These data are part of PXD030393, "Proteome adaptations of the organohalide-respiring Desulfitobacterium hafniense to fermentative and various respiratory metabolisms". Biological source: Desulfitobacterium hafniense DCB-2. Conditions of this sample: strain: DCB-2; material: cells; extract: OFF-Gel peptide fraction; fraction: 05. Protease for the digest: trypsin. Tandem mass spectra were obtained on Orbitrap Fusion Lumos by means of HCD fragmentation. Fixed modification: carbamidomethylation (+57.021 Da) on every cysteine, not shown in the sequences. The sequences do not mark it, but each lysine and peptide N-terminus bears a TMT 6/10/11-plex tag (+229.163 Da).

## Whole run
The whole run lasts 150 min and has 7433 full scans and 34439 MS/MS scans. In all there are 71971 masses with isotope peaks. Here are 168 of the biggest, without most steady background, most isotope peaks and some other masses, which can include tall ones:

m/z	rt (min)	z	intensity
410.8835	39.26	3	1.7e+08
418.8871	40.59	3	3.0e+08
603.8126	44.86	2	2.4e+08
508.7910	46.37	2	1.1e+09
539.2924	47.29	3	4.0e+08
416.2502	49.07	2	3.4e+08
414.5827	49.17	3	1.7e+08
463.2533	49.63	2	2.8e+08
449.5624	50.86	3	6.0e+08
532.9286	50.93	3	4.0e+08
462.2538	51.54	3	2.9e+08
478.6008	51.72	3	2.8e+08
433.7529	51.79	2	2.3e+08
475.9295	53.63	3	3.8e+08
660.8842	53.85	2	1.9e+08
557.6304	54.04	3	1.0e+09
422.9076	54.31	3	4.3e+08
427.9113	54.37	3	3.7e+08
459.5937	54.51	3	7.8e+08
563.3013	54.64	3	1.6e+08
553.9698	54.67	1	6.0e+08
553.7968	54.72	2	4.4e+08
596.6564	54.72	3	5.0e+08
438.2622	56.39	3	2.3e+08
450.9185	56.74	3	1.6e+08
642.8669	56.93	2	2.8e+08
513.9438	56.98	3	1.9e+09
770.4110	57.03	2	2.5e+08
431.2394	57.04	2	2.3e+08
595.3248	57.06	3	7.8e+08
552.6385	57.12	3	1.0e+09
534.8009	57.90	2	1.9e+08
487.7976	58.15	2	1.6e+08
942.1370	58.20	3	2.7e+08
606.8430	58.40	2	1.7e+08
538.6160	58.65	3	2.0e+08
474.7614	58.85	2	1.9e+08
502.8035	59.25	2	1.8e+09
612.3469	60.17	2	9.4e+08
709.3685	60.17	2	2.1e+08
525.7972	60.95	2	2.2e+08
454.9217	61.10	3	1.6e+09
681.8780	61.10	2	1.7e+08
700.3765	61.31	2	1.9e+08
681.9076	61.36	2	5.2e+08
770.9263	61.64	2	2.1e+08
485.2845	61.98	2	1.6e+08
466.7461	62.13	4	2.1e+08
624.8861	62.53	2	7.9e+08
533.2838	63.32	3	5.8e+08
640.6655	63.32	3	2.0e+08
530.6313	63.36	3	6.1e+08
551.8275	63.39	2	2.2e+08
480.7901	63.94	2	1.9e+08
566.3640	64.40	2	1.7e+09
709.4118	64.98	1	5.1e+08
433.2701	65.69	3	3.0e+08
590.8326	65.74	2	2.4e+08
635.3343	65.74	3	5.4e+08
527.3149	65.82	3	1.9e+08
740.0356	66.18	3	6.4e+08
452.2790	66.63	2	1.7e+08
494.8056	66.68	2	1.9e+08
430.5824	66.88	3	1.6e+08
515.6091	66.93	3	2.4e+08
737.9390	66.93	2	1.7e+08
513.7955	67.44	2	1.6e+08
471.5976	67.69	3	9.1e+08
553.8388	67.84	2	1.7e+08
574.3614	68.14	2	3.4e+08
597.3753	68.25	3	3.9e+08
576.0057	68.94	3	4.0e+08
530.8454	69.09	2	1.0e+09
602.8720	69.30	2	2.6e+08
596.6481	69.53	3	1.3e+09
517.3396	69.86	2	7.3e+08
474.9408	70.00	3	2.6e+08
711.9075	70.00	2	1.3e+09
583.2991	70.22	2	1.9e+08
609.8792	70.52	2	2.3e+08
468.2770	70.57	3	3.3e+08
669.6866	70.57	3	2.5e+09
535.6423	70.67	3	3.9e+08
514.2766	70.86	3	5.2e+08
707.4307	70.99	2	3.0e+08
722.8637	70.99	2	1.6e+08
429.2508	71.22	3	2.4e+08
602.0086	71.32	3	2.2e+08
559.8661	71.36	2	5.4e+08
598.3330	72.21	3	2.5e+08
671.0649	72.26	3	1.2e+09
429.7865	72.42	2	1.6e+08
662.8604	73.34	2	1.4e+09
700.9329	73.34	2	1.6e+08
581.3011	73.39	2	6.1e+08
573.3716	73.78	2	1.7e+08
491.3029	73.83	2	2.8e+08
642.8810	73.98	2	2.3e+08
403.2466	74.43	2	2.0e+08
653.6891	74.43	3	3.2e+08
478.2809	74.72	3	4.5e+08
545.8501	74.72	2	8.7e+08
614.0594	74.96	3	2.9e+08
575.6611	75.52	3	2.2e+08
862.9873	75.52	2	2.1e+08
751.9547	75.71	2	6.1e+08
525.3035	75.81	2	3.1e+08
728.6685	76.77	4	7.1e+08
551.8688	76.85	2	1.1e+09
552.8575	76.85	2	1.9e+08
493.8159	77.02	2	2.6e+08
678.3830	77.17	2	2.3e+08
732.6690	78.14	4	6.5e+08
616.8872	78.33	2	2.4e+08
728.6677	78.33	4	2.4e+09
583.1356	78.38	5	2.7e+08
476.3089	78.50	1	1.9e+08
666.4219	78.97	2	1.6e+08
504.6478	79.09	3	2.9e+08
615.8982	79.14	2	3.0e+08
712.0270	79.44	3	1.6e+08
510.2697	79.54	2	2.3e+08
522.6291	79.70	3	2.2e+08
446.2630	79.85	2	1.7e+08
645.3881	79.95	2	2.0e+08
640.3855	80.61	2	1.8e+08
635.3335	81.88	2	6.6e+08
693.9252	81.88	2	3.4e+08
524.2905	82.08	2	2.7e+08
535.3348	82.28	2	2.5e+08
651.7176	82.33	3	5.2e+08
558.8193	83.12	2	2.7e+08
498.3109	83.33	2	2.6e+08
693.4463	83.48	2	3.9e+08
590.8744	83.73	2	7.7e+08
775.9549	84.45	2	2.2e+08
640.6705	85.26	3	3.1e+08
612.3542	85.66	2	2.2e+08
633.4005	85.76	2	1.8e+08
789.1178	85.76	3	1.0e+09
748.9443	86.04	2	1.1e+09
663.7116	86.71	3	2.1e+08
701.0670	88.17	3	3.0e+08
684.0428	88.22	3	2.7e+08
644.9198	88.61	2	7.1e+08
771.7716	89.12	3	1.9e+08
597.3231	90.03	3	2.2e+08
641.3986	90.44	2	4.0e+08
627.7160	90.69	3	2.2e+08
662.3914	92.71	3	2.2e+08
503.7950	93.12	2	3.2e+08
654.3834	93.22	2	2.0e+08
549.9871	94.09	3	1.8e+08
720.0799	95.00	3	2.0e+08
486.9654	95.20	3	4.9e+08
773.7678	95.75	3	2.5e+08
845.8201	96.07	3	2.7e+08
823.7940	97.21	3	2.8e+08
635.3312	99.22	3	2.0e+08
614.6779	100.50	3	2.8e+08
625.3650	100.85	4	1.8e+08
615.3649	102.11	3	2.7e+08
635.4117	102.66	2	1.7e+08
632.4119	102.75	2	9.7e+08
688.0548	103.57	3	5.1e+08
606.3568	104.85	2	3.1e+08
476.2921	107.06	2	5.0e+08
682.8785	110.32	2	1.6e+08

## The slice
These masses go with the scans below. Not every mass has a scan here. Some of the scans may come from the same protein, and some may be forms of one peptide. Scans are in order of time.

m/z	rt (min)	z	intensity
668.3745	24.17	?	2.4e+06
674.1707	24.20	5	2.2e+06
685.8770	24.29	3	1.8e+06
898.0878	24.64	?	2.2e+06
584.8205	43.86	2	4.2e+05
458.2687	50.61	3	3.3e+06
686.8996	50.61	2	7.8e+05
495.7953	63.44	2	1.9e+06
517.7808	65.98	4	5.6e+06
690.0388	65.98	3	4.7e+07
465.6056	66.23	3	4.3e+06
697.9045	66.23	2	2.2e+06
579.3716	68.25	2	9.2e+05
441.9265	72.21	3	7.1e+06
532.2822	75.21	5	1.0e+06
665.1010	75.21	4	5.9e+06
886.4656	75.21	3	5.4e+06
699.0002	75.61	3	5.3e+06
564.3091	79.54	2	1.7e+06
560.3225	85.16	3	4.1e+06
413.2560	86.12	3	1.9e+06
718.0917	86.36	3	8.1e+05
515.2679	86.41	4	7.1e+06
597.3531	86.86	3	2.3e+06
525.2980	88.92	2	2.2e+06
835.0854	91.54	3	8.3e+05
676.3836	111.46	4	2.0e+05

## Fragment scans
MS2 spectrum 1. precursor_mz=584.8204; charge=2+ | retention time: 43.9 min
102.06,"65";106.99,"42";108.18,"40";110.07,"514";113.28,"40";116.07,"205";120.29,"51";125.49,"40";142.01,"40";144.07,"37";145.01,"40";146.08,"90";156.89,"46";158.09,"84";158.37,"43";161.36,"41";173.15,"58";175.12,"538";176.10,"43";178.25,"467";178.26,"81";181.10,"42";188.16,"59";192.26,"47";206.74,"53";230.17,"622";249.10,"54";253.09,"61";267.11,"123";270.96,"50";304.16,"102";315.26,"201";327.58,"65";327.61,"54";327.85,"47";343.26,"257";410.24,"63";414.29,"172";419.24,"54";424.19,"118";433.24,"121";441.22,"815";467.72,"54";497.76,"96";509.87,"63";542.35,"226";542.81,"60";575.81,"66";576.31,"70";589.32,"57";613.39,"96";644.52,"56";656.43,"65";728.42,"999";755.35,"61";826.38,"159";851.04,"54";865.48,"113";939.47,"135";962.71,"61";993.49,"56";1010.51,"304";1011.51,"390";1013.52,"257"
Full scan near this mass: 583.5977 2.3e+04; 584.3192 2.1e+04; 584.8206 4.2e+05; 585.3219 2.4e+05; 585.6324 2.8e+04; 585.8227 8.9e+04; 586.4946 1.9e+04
Match: LAQADHER [0.99]
Source protein: Carbamoyl phosphate synthase large chain (carB, B8G1G9)
Assigned peaks:
m/z 102.06: immonium E
m/z 110.07: immonium H
m/z 158.09: y1-17
m/z 175.12: y1
m/z 230.17: whole tag
m/z 249.10: int. HE-18
m/z 253.09: int. DH
m/z 267.11: int. HE
m/z 304.16: y2
m/z 315.26: a1
m/z 343.26: b1
m/z 414.29: b2
m/z 424.19: y3-17
m/z 433.24: b6^2
m/z 441.22: y3
m/z 497.76: b7^2
m/z 542.35: b3
m/z 575.81: precursor-18^2
m/z 576.31: precursor-17^2
m/z 613.39: b4
m/z 728.42: b5
m/z 755.35: y6
m/z 826.38: y7
m/z 865.48: b6

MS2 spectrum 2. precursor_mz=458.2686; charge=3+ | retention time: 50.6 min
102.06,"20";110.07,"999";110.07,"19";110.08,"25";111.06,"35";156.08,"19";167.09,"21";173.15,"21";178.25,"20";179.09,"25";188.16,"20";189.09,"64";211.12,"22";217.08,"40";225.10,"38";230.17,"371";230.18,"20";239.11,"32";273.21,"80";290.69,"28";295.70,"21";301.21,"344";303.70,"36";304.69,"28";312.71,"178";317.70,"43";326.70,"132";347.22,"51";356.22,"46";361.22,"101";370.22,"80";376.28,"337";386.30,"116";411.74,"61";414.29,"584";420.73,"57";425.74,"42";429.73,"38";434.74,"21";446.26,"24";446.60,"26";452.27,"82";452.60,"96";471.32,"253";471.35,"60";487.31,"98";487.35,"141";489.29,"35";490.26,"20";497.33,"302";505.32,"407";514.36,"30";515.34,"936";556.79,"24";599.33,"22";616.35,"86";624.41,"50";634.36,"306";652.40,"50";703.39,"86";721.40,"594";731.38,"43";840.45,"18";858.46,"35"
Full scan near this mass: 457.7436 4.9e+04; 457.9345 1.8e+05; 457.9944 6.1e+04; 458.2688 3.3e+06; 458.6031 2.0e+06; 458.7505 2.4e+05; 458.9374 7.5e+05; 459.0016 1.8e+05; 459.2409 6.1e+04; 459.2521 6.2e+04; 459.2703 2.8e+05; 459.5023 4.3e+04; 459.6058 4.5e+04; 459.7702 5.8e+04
Match: ALTHSEEK [0.99]
Source protein: Pyruvate phosphate dikinase PEP/pyruvate-binding (Dhaf_1046, B8FZN2)
Assigned peaks:
m/z 102.06: immonium E
m/z 110.07: immonium H
m/z 189.09: int. SE-28
m/z 211.12: int. TH-28
m/z 217.08: int. SE
m/z 225.10: int. HS
m/z 230.17: whole tag
m/z 239.11: int. TH
m/z 273.21: a1
m/z 301.21: b1
m/z 317.70: b4-18^2
m/z 326.70: b4^2
m/z 361.22: b5-18^2
m/z 370.22: b5^2
m/z 376.28: y1
m/z 386.30: a2
m/z 414.29: b2
m/z 420.73: y5-18^2
m/z 425.74: b6-18^2
m/z 429.73: y5^2
m/z 434.74: b6^2
m/z 452.27: precursor-18^3
m/z 452.60: precursor-18^3 M+1
m/z 487.31: y2-18
m/z 487.35: a3
m/z 490.26: b7-18^2
m/z 497.33: b3-18
m/z 505.32: y2
m/z 515.34: b3
m/z 616.35: y3-18
m/z 624.41: a4
m/z 634.36: y3
m/z 652.40: b4
m/z 703.39: y4-18
m/z 721.40: y4
m/z 840.45: y5-18
m/z 858.46: y5

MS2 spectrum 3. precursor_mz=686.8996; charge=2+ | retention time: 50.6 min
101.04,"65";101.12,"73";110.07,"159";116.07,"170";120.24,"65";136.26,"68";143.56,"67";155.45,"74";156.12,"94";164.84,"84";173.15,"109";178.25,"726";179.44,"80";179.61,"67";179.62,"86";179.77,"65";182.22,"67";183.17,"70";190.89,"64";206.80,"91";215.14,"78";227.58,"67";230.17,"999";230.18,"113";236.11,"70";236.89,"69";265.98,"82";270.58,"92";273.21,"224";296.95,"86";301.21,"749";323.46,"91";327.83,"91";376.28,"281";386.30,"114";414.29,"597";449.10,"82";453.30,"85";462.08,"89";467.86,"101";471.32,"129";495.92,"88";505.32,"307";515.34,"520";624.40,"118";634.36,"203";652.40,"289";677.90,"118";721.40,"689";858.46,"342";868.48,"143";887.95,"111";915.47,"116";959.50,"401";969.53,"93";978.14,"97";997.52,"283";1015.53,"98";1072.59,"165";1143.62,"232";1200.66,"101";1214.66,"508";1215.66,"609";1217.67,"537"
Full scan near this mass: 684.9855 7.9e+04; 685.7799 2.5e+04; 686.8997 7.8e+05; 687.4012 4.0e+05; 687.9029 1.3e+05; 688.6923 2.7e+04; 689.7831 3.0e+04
The same neutral mass as scan 2, at another charge and at about the same time. Shared peaks include that scan's b2, b3, b4, y1, y2, y3, y4 and y5.
Match: ALTHSEEK [0.99]
Source protein: Pyruvate phosphate dikinase PEP/pyruvate-binding (Dhaf_1046, B8FZN2)
Assigned peaks:
m/z 110.07: immonium H
m/z 215.14: int. LT
m/z 230.17: whole tag
m/z 273.21: a1
m/z 301.21: b1
m/z 376.28: y1
m/z 386.30: a2
m/z 414.29: b2
m/z 505.32: y2
m/z 515.34: b3
m/z 624.40: a4
m/z 634.36: y3
m/z 652.40: b4
m/z 677.90: precursor-18^2
m/z 721.40: y4
m/z 858.46: y5
m/z 868.48: b6
m/z 959.50: y6
m/z 969.53: a7
m/z 997.52: b7
m/z 1072.59: y7

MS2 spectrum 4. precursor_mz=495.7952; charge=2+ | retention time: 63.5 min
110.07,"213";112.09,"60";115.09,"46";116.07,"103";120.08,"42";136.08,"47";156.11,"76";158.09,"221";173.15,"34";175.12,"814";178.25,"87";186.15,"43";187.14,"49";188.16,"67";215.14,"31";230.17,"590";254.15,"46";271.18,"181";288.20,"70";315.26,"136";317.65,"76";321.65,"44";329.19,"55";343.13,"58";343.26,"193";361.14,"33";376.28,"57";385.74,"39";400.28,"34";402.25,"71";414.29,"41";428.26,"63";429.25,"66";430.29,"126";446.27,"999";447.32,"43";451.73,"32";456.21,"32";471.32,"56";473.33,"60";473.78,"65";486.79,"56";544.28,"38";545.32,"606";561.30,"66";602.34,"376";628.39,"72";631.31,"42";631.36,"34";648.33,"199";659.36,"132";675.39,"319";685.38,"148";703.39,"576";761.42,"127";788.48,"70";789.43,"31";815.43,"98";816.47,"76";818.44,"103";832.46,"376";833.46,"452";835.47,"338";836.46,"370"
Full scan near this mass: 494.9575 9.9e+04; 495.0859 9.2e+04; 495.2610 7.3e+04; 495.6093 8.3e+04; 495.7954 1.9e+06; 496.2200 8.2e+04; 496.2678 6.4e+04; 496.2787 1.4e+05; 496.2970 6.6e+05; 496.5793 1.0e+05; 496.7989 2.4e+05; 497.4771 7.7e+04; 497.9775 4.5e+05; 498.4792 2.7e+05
Match: LSDGTLR [0.99]
Source protein: SMC domain protein (Dhaf_0103, B8FY67)
Assigned peaks:
m/z 112.09: immonium R-17
m/z 158.09: y1-17
m/z 175.12: y1
m/z 187.14: int. TL-28
m/z 215.14: int. TL
m/z 230.17: whole tag
m/z 271.18: y2-17
m/z 288.20: y2
m/z 315.26: a1
m/z 343.26: b1
m/z 361.14: int. SDGT
m/z 428.26: y4-18
m/z 429.25: y4-17
m/z 430.29: b2
m/z 446.27: y4
m/z 486.79: precursor-18^2
m/z 544.28: y5-17
m/z 545.32: b3
m/z 561.30: y5
m/z 602.34: b4
m/z 631.31: y6-17
m/z 648.33: y6
m/z 675.39: a5
m/z 685.38: b5-18
m/z 703.39: b5
m/z 788.48: a6
m/z 816.47: b6

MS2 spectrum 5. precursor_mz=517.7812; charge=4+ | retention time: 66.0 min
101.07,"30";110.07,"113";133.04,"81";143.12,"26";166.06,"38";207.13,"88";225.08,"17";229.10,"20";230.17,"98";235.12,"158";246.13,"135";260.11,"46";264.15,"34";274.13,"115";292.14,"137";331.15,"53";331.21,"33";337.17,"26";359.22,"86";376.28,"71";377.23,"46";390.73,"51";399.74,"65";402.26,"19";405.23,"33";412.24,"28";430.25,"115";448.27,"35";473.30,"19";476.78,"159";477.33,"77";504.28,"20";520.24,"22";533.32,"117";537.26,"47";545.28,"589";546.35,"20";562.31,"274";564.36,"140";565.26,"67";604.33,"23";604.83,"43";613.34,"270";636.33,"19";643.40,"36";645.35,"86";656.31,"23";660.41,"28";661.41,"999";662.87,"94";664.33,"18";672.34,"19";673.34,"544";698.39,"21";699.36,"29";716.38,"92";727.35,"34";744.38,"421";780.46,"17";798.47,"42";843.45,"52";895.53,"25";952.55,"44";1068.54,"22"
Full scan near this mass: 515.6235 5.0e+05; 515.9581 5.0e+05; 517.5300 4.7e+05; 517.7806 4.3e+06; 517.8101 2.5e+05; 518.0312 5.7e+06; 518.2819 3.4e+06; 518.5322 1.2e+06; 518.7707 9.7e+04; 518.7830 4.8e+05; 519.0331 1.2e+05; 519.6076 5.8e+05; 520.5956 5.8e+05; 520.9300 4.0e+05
Match: EADQAVCIGPHPSTK [0.99]
Source protein: Biotin carboxylase (Dhaf_3507, B8FQ64)
Assigned peaks:
m/z 101.07: immonium Q
m/z 110.07: immonium H
m/z 133.04: immonium C(cam)
m/z 207.13: int. PH-28
m/z 230.17: whole tag
m/z 235.12: int. PH
m/z 260.11: int. VC
m/z 292.14: int. GPH
m/z 331.15: int. AVC
m/z 331.21: y4^2
m/z 359.22: b1
m/z 376.28: y1
m/z 390.73: y5-18^2
m/z 399.74: y5^2
m/z 402.26: a2
m/z 405.23: int. IGPH
m/z 412.24: b2-18
m/z 430.25: b2
m/z 448.27: y6^2
m/z 476.78: y7^2
m/z 477.33: y2
m/z 533.32: y8^2
m/z 545.28: b3
m/z 546.35: y3-18
m/z 564.36: y3
m/z 604.33: y9-18^2
m/z 604.83: y9-17^2
m/z 613.34: y9^2
m/z 643.40: y4-18
m/z 645.35: a4
m/z 656.31: b4-17
m/z 661.41: y4
m/z 662.87: y10^2
m/z 673.34: b4
m/z 698.39: y11^2
m/z 716.38: a5
m/z 727.35: b5-17
m/z 744.38: b5
m/z 780.46: y5-18
m/z 798.47: y5
m/z 843.45: b6
m/z 895.53: y6
m/z 952.55: y7

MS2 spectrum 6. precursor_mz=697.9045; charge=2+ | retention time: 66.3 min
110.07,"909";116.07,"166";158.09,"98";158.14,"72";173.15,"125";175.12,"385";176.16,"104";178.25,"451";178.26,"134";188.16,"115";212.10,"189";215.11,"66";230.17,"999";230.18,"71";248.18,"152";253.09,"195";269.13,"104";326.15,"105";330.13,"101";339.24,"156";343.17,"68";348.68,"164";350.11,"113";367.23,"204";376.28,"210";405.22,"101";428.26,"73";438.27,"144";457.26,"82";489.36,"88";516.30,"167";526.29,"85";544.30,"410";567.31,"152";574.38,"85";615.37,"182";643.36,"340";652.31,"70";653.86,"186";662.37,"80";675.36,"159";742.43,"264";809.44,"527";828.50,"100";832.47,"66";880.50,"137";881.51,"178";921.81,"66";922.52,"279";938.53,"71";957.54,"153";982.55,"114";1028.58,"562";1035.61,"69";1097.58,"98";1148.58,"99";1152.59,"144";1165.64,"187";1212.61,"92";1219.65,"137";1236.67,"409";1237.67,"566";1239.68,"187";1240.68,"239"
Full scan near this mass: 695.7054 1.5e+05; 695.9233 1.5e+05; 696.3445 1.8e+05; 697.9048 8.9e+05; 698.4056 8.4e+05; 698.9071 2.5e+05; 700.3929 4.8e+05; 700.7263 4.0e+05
Match: HAEEIILQGR [0.99]
Source protein: Pseudouridine synthase (Dhaf_3411, B8FPJ7)
Assigned peaks:
m/z 110.07: immonium H
m/z 158.09: y1-17
m/z 175.12: y1
m/z 215.11: y2-17
m/z 230.17: whole tag
m/z 330.13: int. AEE
m/z 339.24: a1
m/z 343.17: y3-17
m/z 367.23: b1
m/z 405.22: b5^2
m/z 438.27: b2
m/z 567.31: b3
m/z 809.44: b5
m/z 828.50: y7
m/z 922.52: b6
m/z 957.54: y8
m/z 1028.58: y9
m/z 1035.61: b7

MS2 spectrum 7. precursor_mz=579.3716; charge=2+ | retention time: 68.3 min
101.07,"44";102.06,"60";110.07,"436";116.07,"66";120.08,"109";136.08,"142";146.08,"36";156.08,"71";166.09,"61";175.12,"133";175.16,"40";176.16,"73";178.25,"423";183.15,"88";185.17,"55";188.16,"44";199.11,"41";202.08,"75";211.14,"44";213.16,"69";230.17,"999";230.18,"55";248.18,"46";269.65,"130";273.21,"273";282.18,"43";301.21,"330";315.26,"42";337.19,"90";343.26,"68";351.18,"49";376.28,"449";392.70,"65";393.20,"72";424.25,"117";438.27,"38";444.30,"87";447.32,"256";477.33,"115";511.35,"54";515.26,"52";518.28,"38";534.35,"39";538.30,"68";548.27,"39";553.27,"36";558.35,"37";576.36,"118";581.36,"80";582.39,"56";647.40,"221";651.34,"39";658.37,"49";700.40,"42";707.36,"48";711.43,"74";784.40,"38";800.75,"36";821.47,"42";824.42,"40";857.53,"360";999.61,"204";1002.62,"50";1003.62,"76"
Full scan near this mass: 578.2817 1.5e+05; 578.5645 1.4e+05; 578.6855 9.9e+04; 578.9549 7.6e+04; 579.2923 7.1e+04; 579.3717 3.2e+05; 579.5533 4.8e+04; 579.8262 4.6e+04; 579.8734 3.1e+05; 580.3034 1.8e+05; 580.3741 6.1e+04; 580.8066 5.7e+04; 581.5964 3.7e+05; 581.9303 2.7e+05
Match: APLAEAK [0.95]
Source protein: tRNA-specific 2-thiouridylase MnmA (mnmA, Q24US9)
Assigned peaks:
m/z 102.06: immonium E
m/z 230.17: whole tag
m/z 273.21: a1
m/z 282.18: int. PLA
m/z 301.21: b1
m/z 376.28: y1
m/z 447.32: y2
m/z 511.35: b3
m/z 558.35: y3-18
m/z 576.36: y3
m/z 582.39: b4
m/z 647.40: y4
m/z 711.43: b5
m/z 857.53: y6

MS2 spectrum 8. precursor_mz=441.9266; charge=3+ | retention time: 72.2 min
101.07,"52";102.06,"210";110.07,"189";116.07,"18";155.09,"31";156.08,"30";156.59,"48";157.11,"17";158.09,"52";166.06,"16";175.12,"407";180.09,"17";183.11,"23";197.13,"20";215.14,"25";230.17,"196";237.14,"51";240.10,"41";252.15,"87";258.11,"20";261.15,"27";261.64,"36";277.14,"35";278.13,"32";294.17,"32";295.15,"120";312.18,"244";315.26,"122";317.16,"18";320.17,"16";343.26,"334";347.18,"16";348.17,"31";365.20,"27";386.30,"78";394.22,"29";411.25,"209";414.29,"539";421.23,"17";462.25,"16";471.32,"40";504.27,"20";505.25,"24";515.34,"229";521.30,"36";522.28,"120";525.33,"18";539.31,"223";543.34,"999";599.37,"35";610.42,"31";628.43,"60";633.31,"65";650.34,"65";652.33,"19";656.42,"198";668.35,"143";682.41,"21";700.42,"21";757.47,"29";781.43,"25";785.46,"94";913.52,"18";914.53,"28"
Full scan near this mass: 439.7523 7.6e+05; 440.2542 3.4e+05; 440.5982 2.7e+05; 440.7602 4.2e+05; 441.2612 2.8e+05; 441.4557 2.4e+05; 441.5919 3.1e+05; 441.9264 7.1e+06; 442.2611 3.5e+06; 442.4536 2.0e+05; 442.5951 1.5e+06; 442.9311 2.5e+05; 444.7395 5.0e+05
Match: LAELEQVHR [0.99]
Source protein: Farnesyl diphosphate synthase (Dhaf_3491, B8FQ48)
Assigned peaks:
m/z 101.07: immonium Q
m/z 102.06: immonium E
m/z 110.07: immonium H
m/z 156.59: y2^2
m/z 157.11: y1-18
m/z 158.09: y1-17
m/z 175.12: y1
m/z 230.17: whole tag
m/z 237.14: int. VH
m/z 240.10: int. EQ-18
m/z 258.11: int. EQ
m/z 261.15: y6^3
m/z 261.64: y4-17^2
m/z 294.17: y2-18
m/z 295.15: y2-17
m/z 312.18: y2
m/z 315.26: a1
m/z 343.26: b1
m/z 365.20: int. QVH
m/z 386.30: a2
m/z 394.22: y3-17
m/z 411.25: y3
m/z 414.29: b2
m/z 515.34: a3
m/z 521.30: y4-18
m/z 522.28: y4-17
m/z 525.33: b3-18
m/z 539.31: y4
m/z 543.34: b3
m/z 628.43: a4
m/z 650.34: y5-18
m/z 656.42: b4
m/z 668.35: y5
m/z 757.47: a5
m/z 781.43: y6
m/z 785.46: b5
m/z 913.52: b6

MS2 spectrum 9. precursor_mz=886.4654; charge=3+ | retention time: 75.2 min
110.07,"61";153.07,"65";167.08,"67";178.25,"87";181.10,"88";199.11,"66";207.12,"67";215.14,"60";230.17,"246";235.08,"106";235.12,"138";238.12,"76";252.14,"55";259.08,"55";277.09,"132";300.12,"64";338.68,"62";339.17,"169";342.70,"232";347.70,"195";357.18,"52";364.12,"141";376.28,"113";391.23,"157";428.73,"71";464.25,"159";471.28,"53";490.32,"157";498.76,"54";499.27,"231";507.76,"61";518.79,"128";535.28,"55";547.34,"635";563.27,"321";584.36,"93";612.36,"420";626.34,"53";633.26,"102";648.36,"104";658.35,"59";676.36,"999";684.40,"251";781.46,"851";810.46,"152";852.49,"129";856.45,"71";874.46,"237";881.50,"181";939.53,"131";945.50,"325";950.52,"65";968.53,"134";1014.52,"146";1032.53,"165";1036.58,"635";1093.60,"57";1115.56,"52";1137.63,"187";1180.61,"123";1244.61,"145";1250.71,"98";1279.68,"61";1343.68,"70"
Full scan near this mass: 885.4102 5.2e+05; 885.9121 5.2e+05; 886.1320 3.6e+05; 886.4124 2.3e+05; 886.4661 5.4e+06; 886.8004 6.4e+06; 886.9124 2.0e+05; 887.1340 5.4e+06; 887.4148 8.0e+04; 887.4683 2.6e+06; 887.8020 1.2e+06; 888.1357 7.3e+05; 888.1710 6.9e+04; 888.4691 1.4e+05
Match: GM[+15.9949]ELPTASM[+15.9949]EVITPSAPHGNK [0.99]
Source protein: SMC domain protein (Dhaf_0103, B8FY67)
Assigned peaks:
m/z 110.07: immonium H
m/z 181.10: int. PT-18
m/z 199.11: int. PT
m/z 207.12: int. PH-28
m/z 215.14: int. IT
m/z 230.17: whole tag
m/z 235.08: int. SM[+15.9949]
m/z 235.12: int. PH
m/z 259.08: int. M[+15.9949]E-18
m/z 277.09: int. M[+15.9949]E
m/z 342.70: y4^2
m/z 357.18: int. PTAS
m/z 364.12: int. SM[+15.9949]E
m/z 376.28: y1
m/z 391.23: y5^2
m/z 490.32: y2
m/z 499.27: b3-64
m/z 518.79: y8^2
m/z 535.28: a3
m/z 547.34: y3
m/z 563.27: b3
m/z 612.36: b4-64
m/z 633.26: int. PTASM[+15.9949]E
m/z 648.36: a4
m/z 658.35: b4-18
m/z 676.36: b4
m/z 684.40: y4
m/z 781.46: y5
m/z 810.46: b6-64
m/z 852.49: y6
m/z 856.45: b6-18
m/z 874.46: b6
m/z 881.50: b7-64
m/z 939.53: y7
m/z 945.50: b7
m/z 968.53: b8-64
m/z 1014.52: b8-18
m/z 1032.53: b8
m/z 1036.58: y8
m/z 1115.56: b9-64
m/z 1137.63: y9
m/z 1244.61: b10-64
m/z 1250.71: y10
m/z 1343.68: b11-64

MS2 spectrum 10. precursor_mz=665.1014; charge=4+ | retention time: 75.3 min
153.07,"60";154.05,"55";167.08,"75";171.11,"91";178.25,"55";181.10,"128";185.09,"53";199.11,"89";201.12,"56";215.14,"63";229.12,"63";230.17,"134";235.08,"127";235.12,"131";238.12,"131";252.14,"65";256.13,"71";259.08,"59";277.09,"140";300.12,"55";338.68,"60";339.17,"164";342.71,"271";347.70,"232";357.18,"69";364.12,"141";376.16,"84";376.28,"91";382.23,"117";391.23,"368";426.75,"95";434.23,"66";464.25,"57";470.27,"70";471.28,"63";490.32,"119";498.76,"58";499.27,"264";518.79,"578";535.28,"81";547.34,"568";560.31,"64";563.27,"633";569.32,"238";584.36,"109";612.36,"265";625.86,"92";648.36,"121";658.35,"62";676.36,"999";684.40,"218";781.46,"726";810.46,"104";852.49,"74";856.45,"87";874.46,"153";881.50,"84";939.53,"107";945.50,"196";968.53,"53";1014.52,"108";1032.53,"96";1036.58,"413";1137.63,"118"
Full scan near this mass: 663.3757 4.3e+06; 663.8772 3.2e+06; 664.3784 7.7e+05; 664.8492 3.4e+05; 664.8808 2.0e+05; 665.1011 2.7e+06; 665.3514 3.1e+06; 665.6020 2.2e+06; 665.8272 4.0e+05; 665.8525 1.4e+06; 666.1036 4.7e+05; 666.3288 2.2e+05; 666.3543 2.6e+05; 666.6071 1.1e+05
Same neutral mass as scan 9, in a different charge state and at about the same time. Shared peaks include that scan's y4^2, y5, y5^2, y6, y7, y8, y8^2 and y9.
Match: GM[+15.9949]ELPTASM[+15.9949]EVITPSAPHGNK [0.99]
Source protein: SMC domain protein (Dhaf_0103, B8FY67)
Assigned peaks:
m/z 167.08: int. PS-18
m/z 171.11: int. PT-28
m/z 181.10: int. PT-18
m/z 185.09: int. PS
m/z 199.11: int. PT
m/z 201.12: int. EV-28
m/z 215.14: int. IT
m/z 229.12: int. EV
m/z 230.17: whole tag
m/z 235.08: int. SM[+15.9949]
m/z 235.12: int. PH
m/z 238.12: int. PSA-18
m/z 256.13: int. PSA
m/z 259.08: int. M[+15.9949]E-18
m/z 277.09: int. M[+15.9949]E
m/z 342.71: y4^2
m/z 357.18: int. PTAS
m/z 364.12: int. SM[+15.9949]E
m/z 376.16: int. M[+15.9949]EV
m/z 376.28: y1
m/z 391.23: y5^2
m/z 426.75: y6^2
m/z 434.23: b2
m/z 470.27: y7^2
m/z 490.32: y2
m/z 499.27: b3-64
m/z 518.79: y8^2
m/z 535.28: a3
m/z 547.34: y3
m/z 560.31: y9-18^2
m/z 563.27: b3
m/z 569.32: y9^2
m/z 612.36: b4-64
m/z 625.86: y10^2
m/z 648.36: a4
m/z 658.35: b4-18
m/z 676.36: b4
m/z 684.40: y4
m/z 781.46: y5
m/z 810.46: b6-64
m/z 852.49: y6
m/z 856.45: b6-18
m/z 874.46: b6
m/z 881.50: b7-64
m/z 939.53: y7
m/z 945.50: b7
m/z 968.53: b8-64
m/z 1014.52: b8-18
m/z 1032.53: b8
m/z 1036.58: y8
m/z 1137.63: y9

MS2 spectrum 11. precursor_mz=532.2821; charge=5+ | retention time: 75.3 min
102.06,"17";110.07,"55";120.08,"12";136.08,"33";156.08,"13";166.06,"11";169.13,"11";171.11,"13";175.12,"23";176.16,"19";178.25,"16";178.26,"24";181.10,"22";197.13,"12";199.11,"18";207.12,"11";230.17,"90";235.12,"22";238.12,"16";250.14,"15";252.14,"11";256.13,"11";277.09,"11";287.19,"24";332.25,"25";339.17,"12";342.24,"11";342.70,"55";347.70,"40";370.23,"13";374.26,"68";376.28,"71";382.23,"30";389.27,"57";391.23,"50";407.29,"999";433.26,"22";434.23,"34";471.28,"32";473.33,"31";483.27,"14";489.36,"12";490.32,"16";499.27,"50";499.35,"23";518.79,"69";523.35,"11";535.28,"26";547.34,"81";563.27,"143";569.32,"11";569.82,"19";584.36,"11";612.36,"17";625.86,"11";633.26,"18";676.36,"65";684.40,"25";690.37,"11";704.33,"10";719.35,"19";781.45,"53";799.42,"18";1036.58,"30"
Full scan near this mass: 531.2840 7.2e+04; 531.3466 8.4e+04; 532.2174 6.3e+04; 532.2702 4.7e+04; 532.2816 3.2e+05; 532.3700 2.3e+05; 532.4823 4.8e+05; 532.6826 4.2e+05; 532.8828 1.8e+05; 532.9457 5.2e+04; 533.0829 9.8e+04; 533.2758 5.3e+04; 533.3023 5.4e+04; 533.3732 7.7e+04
Same neutral mass as scan 9, in a different charge state and at about the same time. Shared peaks include scan 9's y2, y3, y4, y4^2, y5, y5^2, y8 and y8^2.
Match: GM[+15.9949]ELPTASM[+15.9949]EVITPSAPHGNK [0.99]
Source protein: SMC domain protein (Dhaf_0103, B8FY67)
Assigned peaks:
m/z 102.06: immonium E
m/z 110.07: immonium H
m/z 230.17: whole tag
m/z 238.12: int. PSA-18
m/z 256.13: int. PSA
m/z 287.19: b1
m/z 342.70: y4^2
m/z 370.23: b2-64
m/z 376.28: y1
m/z 391.23: y5^2
m/z 434.23: b2
m/z 490.32: y2
m/z 499.27: b3-64
m/z 518.79: y8^2
m/z 535.28: a3
m/z 547.34: y3
m/z 563.27: b3
m/z 569.32: y9^2
m/z 612.36: b4-64
m/z 625.86: y10^2
m/z 633.26: int. PTASM[+15.9949]E
m/z 676.36: b4
m/z 684.40: y4
m/z 781.45: y5
m/z 1036.58: y8

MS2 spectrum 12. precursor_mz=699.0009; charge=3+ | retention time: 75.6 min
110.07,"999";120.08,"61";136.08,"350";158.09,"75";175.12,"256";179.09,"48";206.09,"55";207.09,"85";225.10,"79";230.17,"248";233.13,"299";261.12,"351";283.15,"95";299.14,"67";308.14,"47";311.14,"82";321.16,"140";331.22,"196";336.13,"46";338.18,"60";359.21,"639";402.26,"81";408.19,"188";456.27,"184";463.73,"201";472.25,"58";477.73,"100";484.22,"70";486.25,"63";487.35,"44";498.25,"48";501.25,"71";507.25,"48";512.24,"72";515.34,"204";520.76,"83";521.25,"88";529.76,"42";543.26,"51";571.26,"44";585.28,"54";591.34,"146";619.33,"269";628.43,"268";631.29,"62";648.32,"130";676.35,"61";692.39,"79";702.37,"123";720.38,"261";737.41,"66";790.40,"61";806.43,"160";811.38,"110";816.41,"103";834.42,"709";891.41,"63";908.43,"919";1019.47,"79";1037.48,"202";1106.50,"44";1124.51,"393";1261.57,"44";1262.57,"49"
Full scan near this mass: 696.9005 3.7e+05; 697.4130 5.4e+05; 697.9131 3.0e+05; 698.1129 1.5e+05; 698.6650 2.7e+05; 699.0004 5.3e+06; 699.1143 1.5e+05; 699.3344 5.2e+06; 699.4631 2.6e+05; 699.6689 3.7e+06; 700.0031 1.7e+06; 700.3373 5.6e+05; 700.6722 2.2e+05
Match: EPYTNHSEPYFYYR [0.99]
Source protein: SMC domain protein (Dhaf_0103, B8FY67)
Assigned peaks:
m/z 110.07: immonium H
m/z 120.08: immonium F
m/z 136.08: immonium Y
m/z 158.09: y1-17
m/z 175.12: y1
m/z 207.09: int. HS-18
m/z 225.10: int. HS
m/z 230.17: whole tag
m/z 233.13: int. PY-28
m/z 261.12: int. PY
m/z 283.15: int. YF-28
m/z 311.14: int. YF
m/z 321.16: y2-17
m/z 331.22: a1
m/z 338.18: y2
m/z 359.21: b1
m/z 408.19: int. PYF
m/z 456.27: b2
m/z 477.73: b6-17^2
m/z 484.22: y3-17
m/z 486.25: b6^2
m/z 501.25: y3
m/z 520.76: b7-18^2
m/z 521.25: b7-18^2 M+1
m/z 529.76: b7^2
m/z 571.26: int. PYFY
m/z 585.28: b8-18^2
m/z 591.34: a3
m/z 619.33: b3
m/z 631.29: y9^2
m/z 648.32: y4
m/z 692.39: a4
m/z 702.37: b4-18
m/z 720.38: b4
m/z 806.43: a5
m/z 811.38: y5
m/z 816.41: b5-18
m/z 834.42: b5
m/z 891.41: y6-17
m/z 908.43: y6
m/z 1019.47: y7-18
m/z 1037.48: y7
m/z 1106.50: y8-18
m/z 1124.51: y8
m/z 1261.57: y9
m/z 1262.57: y9 M+1

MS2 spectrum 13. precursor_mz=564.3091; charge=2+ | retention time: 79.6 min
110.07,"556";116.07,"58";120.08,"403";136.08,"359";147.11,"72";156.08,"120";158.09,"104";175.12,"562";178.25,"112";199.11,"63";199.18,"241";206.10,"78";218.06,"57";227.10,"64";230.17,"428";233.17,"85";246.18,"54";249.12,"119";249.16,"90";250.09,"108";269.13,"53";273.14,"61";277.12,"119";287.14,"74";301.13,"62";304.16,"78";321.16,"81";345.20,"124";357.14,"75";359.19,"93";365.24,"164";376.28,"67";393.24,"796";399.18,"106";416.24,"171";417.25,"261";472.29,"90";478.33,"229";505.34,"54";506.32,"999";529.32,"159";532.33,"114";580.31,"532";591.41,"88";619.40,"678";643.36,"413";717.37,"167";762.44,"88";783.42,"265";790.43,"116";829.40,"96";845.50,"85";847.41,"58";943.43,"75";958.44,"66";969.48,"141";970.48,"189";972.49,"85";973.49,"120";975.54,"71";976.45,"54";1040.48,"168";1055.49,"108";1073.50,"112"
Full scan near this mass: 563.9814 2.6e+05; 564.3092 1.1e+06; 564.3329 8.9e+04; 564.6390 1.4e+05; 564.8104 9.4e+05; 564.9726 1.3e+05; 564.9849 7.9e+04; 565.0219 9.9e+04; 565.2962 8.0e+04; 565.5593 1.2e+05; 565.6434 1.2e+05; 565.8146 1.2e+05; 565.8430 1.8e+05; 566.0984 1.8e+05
Match: DALNFYR [0.98]
Source protein: 3-demethylubiquinone-9 3-methyltransferase (Dhaf_1590, B8FPB4)
Assigned peaks:
m/z 120.08: immonium F
m/z 136.08: immonium Y
m/z 158.09: y1-17
m/z 175.12: y1
m/z 230.17: whole tag
m/z 321.16: y2-17
m/z 345.20: b1
m/z 416.24: b2
m/z 529.32: b3
m/z 643.36: b4
m/z 762.44: a5
m/z 783.42: y6
m/z 790.43: b5

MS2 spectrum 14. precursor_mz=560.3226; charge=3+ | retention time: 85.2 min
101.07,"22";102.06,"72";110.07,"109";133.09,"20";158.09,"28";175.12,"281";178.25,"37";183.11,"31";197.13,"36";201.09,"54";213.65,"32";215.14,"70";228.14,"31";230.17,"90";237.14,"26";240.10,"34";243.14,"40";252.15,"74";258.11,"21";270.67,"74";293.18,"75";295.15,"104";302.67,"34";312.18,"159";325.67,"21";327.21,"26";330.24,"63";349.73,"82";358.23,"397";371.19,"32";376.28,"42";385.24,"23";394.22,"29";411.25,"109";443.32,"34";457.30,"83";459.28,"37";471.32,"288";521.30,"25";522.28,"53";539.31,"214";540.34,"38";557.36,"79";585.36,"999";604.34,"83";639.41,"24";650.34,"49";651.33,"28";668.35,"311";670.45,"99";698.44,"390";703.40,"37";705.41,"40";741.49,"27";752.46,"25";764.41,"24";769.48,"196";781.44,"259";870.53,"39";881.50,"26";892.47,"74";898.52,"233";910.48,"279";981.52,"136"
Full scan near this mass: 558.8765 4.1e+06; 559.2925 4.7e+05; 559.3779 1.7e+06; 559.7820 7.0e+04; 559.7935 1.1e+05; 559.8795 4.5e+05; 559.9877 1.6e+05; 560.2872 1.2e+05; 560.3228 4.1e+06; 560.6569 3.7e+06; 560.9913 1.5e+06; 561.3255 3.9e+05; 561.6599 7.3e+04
Relative to scan 8, this peptide measures about 355.19 Da heavier. Shared peaks include scan 8's y1, y2, y3, y4, y5 and y6. Moved by the same mass: that scan's b1 to 698.44 (b4 here), b2 to 769.48 (b5 here), b3 to 898.52 (b6 here).
Match: QLNLAELEQVHR [0.99]
Source protein: Farnesyl diphosphate synthase (Dhaf_3491, B8FQ48)
Assigned peaks:
m/z 101.07: immonium Q
m/z 102.06: immonium E
m/z 110.07: immonium H
m/z 158.09: y1-17
m/z 175.12: y1
m/z 201.09: int. AE
m/z 215.14: int. EL-28
m/z 228.14: int. LN
m/z 230.17: whole tag
m/z 237.14: int. VH
m/z 240.10: int. EQ-18
m/z 243.14: int. EL
m/z 258.11: int. EQ
m/z 295.15: y2-17
m/z 312.18: y2
m/z 325.67: y5-18^2
m/z 330.24: a1
m/z 358.23: b1
m/z 371.19: int. LEQ
m/z 394.22: y3-17
m/z 411.25: y3
m/z 443.32: a2
m/z 471.32: b2
m/z 521.30: y4-18
m/z 522.28: y4-17
m/z 539.31: y4
m/z 557.36: a3
m/z 585.36: b3
m/z 650.34: y5-18
m/z 651.33: y5-17
m/z 668.35: y5
m/z 670.45: a4
m/z 698.44: b4
m/z 741.49: a5
m/z 752.46: b5-17
m/z 764.41: y6-17
m/z 769.48: b5
m/z 781.44: y6
m/z 870.53: a6
m/z 881.50: b6-17
m/z 892.47: y7-18
m/z 898.52: b6
m/z 910.48: y7
m/z 981.52: y8

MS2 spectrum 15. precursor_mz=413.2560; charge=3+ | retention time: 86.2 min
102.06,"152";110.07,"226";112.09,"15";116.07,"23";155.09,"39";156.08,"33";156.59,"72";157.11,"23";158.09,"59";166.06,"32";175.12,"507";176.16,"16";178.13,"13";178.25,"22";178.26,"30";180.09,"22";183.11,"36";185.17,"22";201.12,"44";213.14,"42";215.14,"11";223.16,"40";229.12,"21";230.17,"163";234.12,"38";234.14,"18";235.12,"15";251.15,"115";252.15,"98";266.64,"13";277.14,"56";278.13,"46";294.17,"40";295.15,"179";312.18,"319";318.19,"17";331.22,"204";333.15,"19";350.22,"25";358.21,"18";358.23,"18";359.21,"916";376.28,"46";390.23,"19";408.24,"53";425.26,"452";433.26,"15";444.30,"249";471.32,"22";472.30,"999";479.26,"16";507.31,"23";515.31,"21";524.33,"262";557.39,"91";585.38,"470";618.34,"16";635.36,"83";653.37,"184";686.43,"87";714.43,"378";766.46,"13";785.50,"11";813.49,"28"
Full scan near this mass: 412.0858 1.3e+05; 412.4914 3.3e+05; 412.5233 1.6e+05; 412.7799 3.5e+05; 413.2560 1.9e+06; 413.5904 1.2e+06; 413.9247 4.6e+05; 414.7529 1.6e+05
Match: ELLEVLHR [0.99]
Source protein: Carbamoyl phosphate synthase large chain (carB, B8G1G9)
Assigned peaks:
m/z 102.06: immonium E
m/z 110.07: immonium H
m/z 112.09: immonium R-17
m/z 156.59: y2^2
m/z 157.11: y1-18
m/z 158.09: y1-17
m/z 175.12: y1
m/z 201.12: int. EV-28
m/z 213.14: y3^2
m/z 223.16: int. LH-28
m/z 229.12: int. EV
m/z 230.17: whole tag
m/z 251.15: int. LH
m/z 294.17: y2-18
m/z 295.15: y2-17
m/z 312.18: y2
m/z 318.19: y5-18^2
m/z 331.22: a1
m/z 350.22: int. VLH
m/z 359.21: b1
m/z 408.24: y3-17
m/z 425.26: y3
m/z 444.30: a2
m/z 472.30: b2
m/z 479.26: int. EVLH
m/z 507.31: y4-17
m/z 524.33: y4
m/z 557.39: a3
m/z 585.38: b3
m/z 635.36: y5-18
m/z 653.37: y5
m/z 686.43: a4
m/z 714.43: b4
m/z 766.46: y6
m/z 785.50: a5
m/z 813.49: b5

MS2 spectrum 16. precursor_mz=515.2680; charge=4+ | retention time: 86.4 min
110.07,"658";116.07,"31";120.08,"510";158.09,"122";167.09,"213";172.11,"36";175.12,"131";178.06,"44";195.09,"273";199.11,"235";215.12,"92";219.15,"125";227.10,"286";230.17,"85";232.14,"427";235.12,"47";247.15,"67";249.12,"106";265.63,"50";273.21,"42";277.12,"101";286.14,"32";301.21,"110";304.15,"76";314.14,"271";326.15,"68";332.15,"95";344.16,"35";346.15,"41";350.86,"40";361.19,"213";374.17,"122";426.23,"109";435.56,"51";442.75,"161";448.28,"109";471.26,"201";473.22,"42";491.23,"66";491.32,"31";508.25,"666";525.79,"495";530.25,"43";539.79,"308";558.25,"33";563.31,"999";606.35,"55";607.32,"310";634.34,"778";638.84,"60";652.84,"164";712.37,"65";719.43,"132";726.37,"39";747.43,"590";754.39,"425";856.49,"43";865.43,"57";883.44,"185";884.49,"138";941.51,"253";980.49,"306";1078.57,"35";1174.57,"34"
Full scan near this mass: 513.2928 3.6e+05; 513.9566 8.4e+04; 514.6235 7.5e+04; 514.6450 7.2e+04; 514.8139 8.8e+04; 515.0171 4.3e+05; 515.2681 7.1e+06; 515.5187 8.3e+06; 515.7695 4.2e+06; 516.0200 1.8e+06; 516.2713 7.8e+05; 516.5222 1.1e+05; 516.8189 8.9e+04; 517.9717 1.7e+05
Match: AFDAIHGHPEFVFEGR [0.99]
Source protein: CRISPR-associated endonuclease Cas1 (cas1, Q24TT9)
Assigned peaks:
m/z 110.07: immonium H
m/z 120.08: immonium F
m/z 158.09: y1-17
m/z 167.09: int. HG-28
m/z 175.12: y1
m/z 195.09: int. HG
m/z 199.11: int. PE-28
m/z 215.12: y2-17
m/z 219.15: int. FV-28
m/z 227.10: int. PE
m/z 230.17: whole tag
m/z 232.14: y2
m/z 235.12: int. HP
m/z 247.15: int. FV
m/z 249.12: int. EF-28
m/z 273.21: a1
m/z 277.12: int. EF
m/z 301.21: b1
m/z 332.15: int. HGH
m/z 344.16: y3-17
m/z 361.19: y3
m/z 374.17: int. PEF
m/z 435.56: b10^3
m/z 442.75: b6^2
m/z 448.28: b2
m/z 471.26: b7^2
m/z 491.23: y4-17
m/z 508.25: y4
m/z 539.79: b8^2
m/z 563.31: b3
m/z 606.35: a4
m/z 607.32: y5
m/z 634.34: b4
m/z 652.84: b10^2
m/z 719.43: a5
m/z 726.37: b11^2
m/z 747.43: b5
m/z 754.39: y6
m/z 856.49: a6
m/z 865.43: y7-18
m/z 883.44: y7
m/z 884.49: b6
m/z 941.51: b7
m/z 980.49: y8
m/z 1078.57: b8
m/z 1174.57: y10

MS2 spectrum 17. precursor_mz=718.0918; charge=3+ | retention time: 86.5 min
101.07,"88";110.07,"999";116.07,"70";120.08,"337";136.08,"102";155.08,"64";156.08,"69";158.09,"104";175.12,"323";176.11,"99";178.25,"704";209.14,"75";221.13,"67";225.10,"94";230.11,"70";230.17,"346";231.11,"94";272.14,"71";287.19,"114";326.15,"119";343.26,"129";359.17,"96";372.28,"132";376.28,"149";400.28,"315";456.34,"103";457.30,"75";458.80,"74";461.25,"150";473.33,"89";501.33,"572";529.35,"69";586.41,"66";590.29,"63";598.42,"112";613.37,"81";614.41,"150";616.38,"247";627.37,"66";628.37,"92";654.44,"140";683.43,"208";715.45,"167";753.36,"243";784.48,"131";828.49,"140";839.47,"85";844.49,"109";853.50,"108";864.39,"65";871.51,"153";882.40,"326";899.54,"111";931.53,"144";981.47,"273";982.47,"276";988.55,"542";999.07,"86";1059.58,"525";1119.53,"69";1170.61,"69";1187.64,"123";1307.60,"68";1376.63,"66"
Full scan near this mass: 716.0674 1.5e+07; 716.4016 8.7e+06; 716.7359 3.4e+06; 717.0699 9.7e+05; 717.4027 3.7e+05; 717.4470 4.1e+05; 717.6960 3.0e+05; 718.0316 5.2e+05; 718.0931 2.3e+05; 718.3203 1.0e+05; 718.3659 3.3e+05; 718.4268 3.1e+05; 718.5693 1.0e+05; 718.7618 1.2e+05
Match: IKTDEAHAALAVLGER [0.90]
Source protein: Farnesyl diphosphate synthase (Dhaf_3491, B8FQ48)
Assigned peaks:
m/z 110.07: immonium H
m/z 158.09: y1-17
m/z 175.12: y1
m/z 230.17: whole tag
m/z 343.26: b1
m/z 458.80: b4^2
m/z 627.37: b7^2
m/z 828.49: y8
m/z 899.54: y9

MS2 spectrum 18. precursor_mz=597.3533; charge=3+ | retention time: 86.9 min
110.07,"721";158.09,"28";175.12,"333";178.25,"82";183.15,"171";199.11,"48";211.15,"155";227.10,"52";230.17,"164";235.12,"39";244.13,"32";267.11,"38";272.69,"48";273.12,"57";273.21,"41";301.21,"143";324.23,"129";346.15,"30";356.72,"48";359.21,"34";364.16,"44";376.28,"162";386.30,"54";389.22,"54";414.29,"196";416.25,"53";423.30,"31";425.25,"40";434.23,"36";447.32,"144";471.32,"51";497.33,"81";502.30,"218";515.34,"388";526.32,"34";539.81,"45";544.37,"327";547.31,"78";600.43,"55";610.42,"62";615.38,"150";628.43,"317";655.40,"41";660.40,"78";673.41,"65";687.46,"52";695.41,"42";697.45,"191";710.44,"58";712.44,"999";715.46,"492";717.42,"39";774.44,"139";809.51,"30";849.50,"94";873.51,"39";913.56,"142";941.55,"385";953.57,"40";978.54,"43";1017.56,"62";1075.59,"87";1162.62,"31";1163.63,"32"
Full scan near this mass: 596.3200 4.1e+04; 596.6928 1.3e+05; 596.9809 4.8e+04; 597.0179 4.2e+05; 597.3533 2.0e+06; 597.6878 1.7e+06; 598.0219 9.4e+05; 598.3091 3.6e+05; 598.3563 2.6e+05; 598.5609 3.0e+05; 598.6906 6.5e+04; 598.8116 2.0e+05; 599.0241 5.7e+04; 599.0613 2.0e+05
Match: AITLSPEHPILVDR [0.99]
Source protein: Carbamoyl phosphate synthase large chain (carB, B8G1G9)
Assigned peaks:
m/z 110.07: immonium H
m/z 158.09: y1-17
m/z 175.12: y1
m/z 183.15: int. PI-28
m/z 199.11: int. PE-28
m/z 211.15: int. PI
m/z 227.10: int. PE
m/z 230.17: whole tag
m/z 235.12: int. HP
m/z 267.11: int. EH
m/z 273.12: y2-17
m/z 273.21: a1
m/z 301.21: b1
m/z 324.23: int. PIL
m/z 346.15: int. PEH-18
m/z 356.72: y6^2
m/z 364.16: int. PEH
m/z 386.30: a2
m/z 389.22: y3
m/z 414.29: b2
m/z 416.25: y7-18^2
m/z 423.30: int. PILV
m/z 425.25: y7^2
m/z 497.33: b3-18
m/z 502.30: y4
m/z 515.34: b3
m/z 539.81: b8^2
m/z 600.43: a4
m/z 610.42: b4-18
m/z 615.38: y5
m/z 628.43: b4
m/z 687.46: a5
m/z 695.41: y6-17
m/z 697.45: b5-18
m/z 712.44: y6
m/z 715.46: b5
m/z 849.50: y7
m/z 913.56: a7
m/z 941.55: b7
m/z 978.54: y8
m/z 1075.59: y9
m/z 1162.62: y10
m/z 1163.63: y10 M+1

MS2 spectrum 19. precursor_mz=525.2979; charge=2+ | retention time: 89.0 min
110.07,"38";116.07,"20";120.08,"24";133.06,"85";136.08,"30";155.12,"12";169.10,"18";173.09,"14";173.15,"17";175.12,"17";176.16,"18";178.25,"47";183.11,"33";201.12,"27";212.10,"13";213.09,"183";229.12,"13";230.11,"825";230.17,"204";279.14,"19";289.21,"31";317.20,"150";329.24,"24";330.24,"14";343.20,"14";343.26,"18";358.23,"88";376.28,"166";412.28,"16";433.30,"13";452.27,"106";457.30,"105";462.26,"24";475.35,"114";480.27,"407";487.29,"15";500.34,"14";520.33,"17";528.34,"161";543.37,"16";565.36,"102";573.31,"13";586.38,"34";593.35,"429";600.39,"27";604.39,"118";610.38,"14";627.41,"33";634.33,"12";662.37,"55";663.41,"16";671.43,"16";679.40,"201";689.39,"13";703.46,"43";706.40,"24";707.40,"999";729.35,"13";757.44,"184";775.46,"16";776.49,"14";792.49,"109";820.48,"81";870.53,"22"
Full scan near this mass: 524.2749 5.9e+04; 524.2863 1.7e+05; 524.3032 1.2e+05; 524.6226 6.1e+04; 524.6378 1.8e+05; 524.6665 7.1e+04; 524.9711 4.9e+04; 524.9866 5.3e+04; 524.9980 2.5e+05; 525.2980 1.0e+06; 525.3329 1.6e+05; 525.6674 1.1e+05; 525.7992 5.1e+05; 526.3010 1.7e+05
Match: SYLNIPN [0.98]
Source protein: Biotin carboxylase (Dhaf_3507, B8FQ64)
Assigned peaks:
m/z 133.06: y1
m/z 136.08: immonium Y
m/z 212.10: y2-18
m/z 213.09: y2-17
m/z 230.11: y2
m/z 230.17: whole tag
m/z 289.21: a1
m/z 317.20: b1
m/z 343.20: y3
m/z 452.27: a2
m/z 462.26: b2-18
m/z 480.27: b2
m/z 565.36: a3
m/z 593.35: b3
m/z 679.40: a4
m/z 689.39: b4-18
m/z 707.40: b4
m/z 792.49: a5
m/z 820.48: b5

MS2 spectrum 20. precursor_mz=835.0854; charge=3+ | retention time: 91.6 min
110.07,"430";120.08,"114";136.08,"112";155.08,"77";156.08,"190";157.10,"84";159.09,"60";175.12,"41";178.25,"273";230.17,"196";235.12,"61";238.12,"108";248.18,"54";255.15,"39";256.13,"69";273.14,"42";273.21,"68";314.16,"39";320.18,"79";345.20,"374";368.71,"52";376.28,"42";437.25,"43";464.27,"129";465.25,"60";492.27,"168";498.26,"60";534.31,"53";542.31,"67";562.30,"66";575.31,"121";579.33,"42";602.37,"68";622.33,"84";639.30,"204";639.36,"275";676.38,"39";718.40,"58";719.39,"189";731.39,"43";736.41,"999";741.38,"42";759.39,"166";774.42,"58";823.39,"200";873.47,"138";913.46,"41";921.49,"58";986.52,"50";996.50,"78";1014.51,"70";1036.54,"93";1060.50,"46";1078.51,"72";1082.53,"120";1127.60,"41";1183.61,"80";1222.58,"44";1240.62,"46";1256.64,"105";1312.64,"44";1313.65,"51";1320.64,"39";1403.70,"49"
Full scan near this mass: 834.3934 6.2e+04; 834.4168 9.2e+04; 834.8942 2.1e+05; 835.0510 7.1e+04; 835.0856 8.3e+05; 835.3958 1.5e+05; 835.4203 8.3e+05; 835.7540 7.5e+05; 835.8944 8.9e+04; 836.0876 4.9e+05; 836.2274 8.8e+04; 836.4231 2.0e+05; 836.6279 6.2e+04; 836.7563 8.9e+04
Match: N[+0.9840]FM[+15.9949]PSPGTIEFYHPPGGPGVR [0.99]
Source protein: Biotin carboxylase (Dhaf_3507, B8FQ64)
Assigned peaks:
m/z 110.07: immonium H
m/z 120.08: immonium F
m/z 136.08: immonium Y
m/z 155.08: int. PG
m/z 157.10: int. GV
m/z 175.12: y1
m/z 230.17: whole tag
m/z 235.12: int. HP
m/z 238.12: int. PGT-18
m/z 256.13: int. PGT
m/z 320.18: y7^2
m/z 345.20: b1
m/z 368.71: y8^2
m/z 464.27: a2
m/z 465.25: int. PGGPGV
m/z 492.27: b2
m/z 498.26: int. PGTIE
m/z 542.31: y6
m/z 575.31: b3-64
m/z 622.33: y7-17
m/z 639.30: b3
m/z 639.36: y7
m/z 719.39: y8-17
m/z 736.41: y8
m/z 759.39: b5-64
m/z 823.39: b5
m/z 873.47: y9
m/z 913.46: b7-64
m/z 1014.51: b8-64
m/z 1036.54: y10
m/z 1060.50: b8-18
m/z 1078.51: b8
m/z 1127.60: b9-64
m/z 1183.61: y11
m/z 1256.64: b10-64
m/z 1312.64: y12
m/z 1313.65: y12 M+1
m/z 1320.64: b10
m/z 1403.70: b11-64

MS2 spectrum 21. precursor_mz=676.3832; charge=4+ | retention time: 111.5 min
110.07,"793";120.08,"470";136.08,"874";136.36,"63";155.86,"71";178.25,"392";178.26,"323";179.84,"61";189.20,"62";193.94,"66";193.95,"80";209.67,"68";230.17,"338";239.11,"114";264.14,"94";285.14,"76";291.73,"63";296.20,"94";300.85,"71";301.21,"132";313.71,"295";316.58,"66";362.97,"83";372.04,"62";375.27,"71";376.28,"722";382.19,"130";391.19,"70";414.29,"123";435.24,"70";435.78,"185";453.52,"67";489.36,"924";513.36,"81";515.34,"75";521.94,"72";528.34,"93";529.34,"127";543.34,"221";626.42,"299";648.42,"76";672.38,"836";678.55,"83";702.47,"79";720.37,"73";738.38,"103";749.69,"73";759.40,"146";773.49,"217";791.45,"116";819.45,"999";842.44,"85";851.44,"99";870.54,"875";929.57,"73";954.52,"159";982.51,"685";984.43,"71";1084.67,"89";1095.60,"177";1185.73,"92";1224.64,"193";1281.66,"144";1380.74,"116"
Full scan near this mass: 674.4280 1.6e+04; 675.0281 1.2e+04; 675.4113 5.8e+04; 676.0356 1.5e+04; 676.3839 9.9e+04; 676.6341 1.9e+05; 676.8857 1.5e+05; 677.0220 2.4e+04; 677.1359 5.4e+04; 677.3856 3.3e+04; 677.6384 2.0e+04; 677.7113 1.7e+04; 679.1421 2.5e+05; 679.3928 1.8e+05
Match: ALEEFYIEGVHTTIPFHLK [0.99]
Source protein: Biotin carboxylase (Dhaf_3507, B8FQ64)
Assigned peaks:
m/z 110.07: immonium H
m/z 120.08: immonium F
m/z 136.08: immonium Y
m/z 230.17: whole tag
m/z 239.11: int. HT
m/z 285.14: int. FH
m/z 301.21: b1
m/z 313.71: y3^2
m/z 376.28: y1
m/z 382.19: int. PFH
m/z 414.29: b2
m/z 435.78: y5^2
m/z 489.36: y2
m/z 515.34: a3
m/z 543.34: b3
m/z 626.42: y3
m/z 672.38: b4
m/z 759.40: b11^2
m/z 773.49: y4
m/z 791.45: a5
m/z 819.45: b5
m/z 851.44: b13-18^2
m/z 870.54: y5
m/z 954.52: a6
m/z 982.51: b6
m/z 1084.67: y7
m/z 1095.60: b7
m/z 1185.73: y8
m/z 1224.64: b8
m/z 1281.66: b9
m/z 1380.74: b10

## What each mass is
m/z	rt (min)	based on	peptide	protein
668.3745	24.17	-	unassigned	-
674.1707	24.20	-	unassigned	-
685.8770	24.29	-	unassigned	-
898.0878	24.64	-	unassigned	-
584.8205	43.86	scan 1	LAQADHER	carB
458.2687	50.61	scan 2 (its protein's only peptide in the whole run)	ALTHSEEK	Pyruvate phosphate dikinase PEP/pyruvate-binding (B8FZN2) (rests on one peptide)
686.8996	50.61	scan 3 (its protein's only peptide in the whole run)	ALTHSEEK	Pyruvate phosphate dikinase PEP/pyruvate-binding (B8FZN2) (rests on one peptide)
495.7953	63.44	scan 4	LSDGTLR	SMC domain protein (B8FY67)
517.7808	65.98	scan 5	EADQAVCIGPHPSTK	Biotin carboxylase (B8FQ64)
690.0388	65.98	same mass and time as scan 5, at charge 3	EADQAVCIGPHPSTK	Biotin carboxylase (B8FQ64)
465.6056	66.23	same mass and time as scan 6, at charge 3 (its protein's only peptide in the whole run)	HAEEIILQGR	Pseudouridine synthase (B8FPJ7) (rests on one peptide)
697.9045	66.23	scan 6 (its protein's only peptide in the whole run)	HAEEIILQGR	Pseudouridine synthase (B8FPJ7) (rests on one peptide)
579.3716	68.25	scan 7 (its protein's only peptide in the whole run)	APLAEAK	mnmA (rests on one peptide)
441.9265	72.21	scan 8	LAELEQVHR	Farnesyl diphosphate synthase (B8FQ48)
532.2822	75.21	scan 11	GM[+15.9949]ELPTASM[+15.9949]EVITPSAPHGNK	SMC domain protein (B8FY67)
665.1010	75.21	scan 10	GM[+15.9949]ELPTASM[+15.9949]EVITPSAPHGNK	SMC domain protein (B8FY67)
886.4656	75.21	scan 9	GM[+15.9949]ELPTASM[+15.9949]EVITPSAPHGNK	SMC domain protein (B8FY67)
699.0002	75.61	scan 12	EPYTNHSEPYFYYR	SMC domain protein (B8FY67)
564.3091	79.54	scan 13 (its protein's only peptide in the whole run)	DALNFYR	3-demethylubiquinone-9 3-methyltransferase (B8FPB4) (rests on one peptide)
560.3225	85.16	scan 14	QLNLAELEQVHR	Farnesyl diphosphate synthase (B8FQ48)
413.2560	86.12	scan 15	ELLEVLHR	carB
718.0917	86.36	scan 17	IKTDEAHAALAVLGER	Farnesyl diphosphate synthase (B8FQ48)
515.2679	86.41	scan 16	AFDAIHGHPEFVFEGR	cas1
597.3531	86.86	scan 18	AITLSPEHPILVDR	carB
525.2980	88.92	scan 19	SYLNIPN	Biotin carboxylase (B8FQ64)
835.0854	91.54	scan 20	N[+0.9840]FM[+15.9949]PSPGTIEFYHPPGGPGVR	Biotin carboxylase (B8FQ64)
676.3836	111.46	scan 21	ALEEFYIEGVHTTIPFHLK	Biotin carboxylase (B8FQ64)

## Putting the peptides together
- Scans 1, 15 and 18: 3 peptides of Carbamoyl phosphate synthase large chain (carB, B8G1G9). These scans cover residues 187-194, 424-431 and 733-746 of its 1079 residues.
- Scans 4, 9, 10, 11 and 12: 3 peptides of SMC domain protein (Dhaf_0103, B8FY67). These scans cover residues 78-98, 124-137 and 279-285 of its 395 residues.
- Scans 5, 19, 20 and 21: 4 peptides of Biotin carboxylase (Dhaf_3507, B8FQ64). These scans cover residues 44-65, 347-367 and 406-424 of its 448 residues.
- Scans 8, 14 and 17: 3 peptides of Farnesyl diphosphate synthase (Dhaf_3491, B8FQ48). These scans cover residues 163-174 and 259-274 of its 290 residues.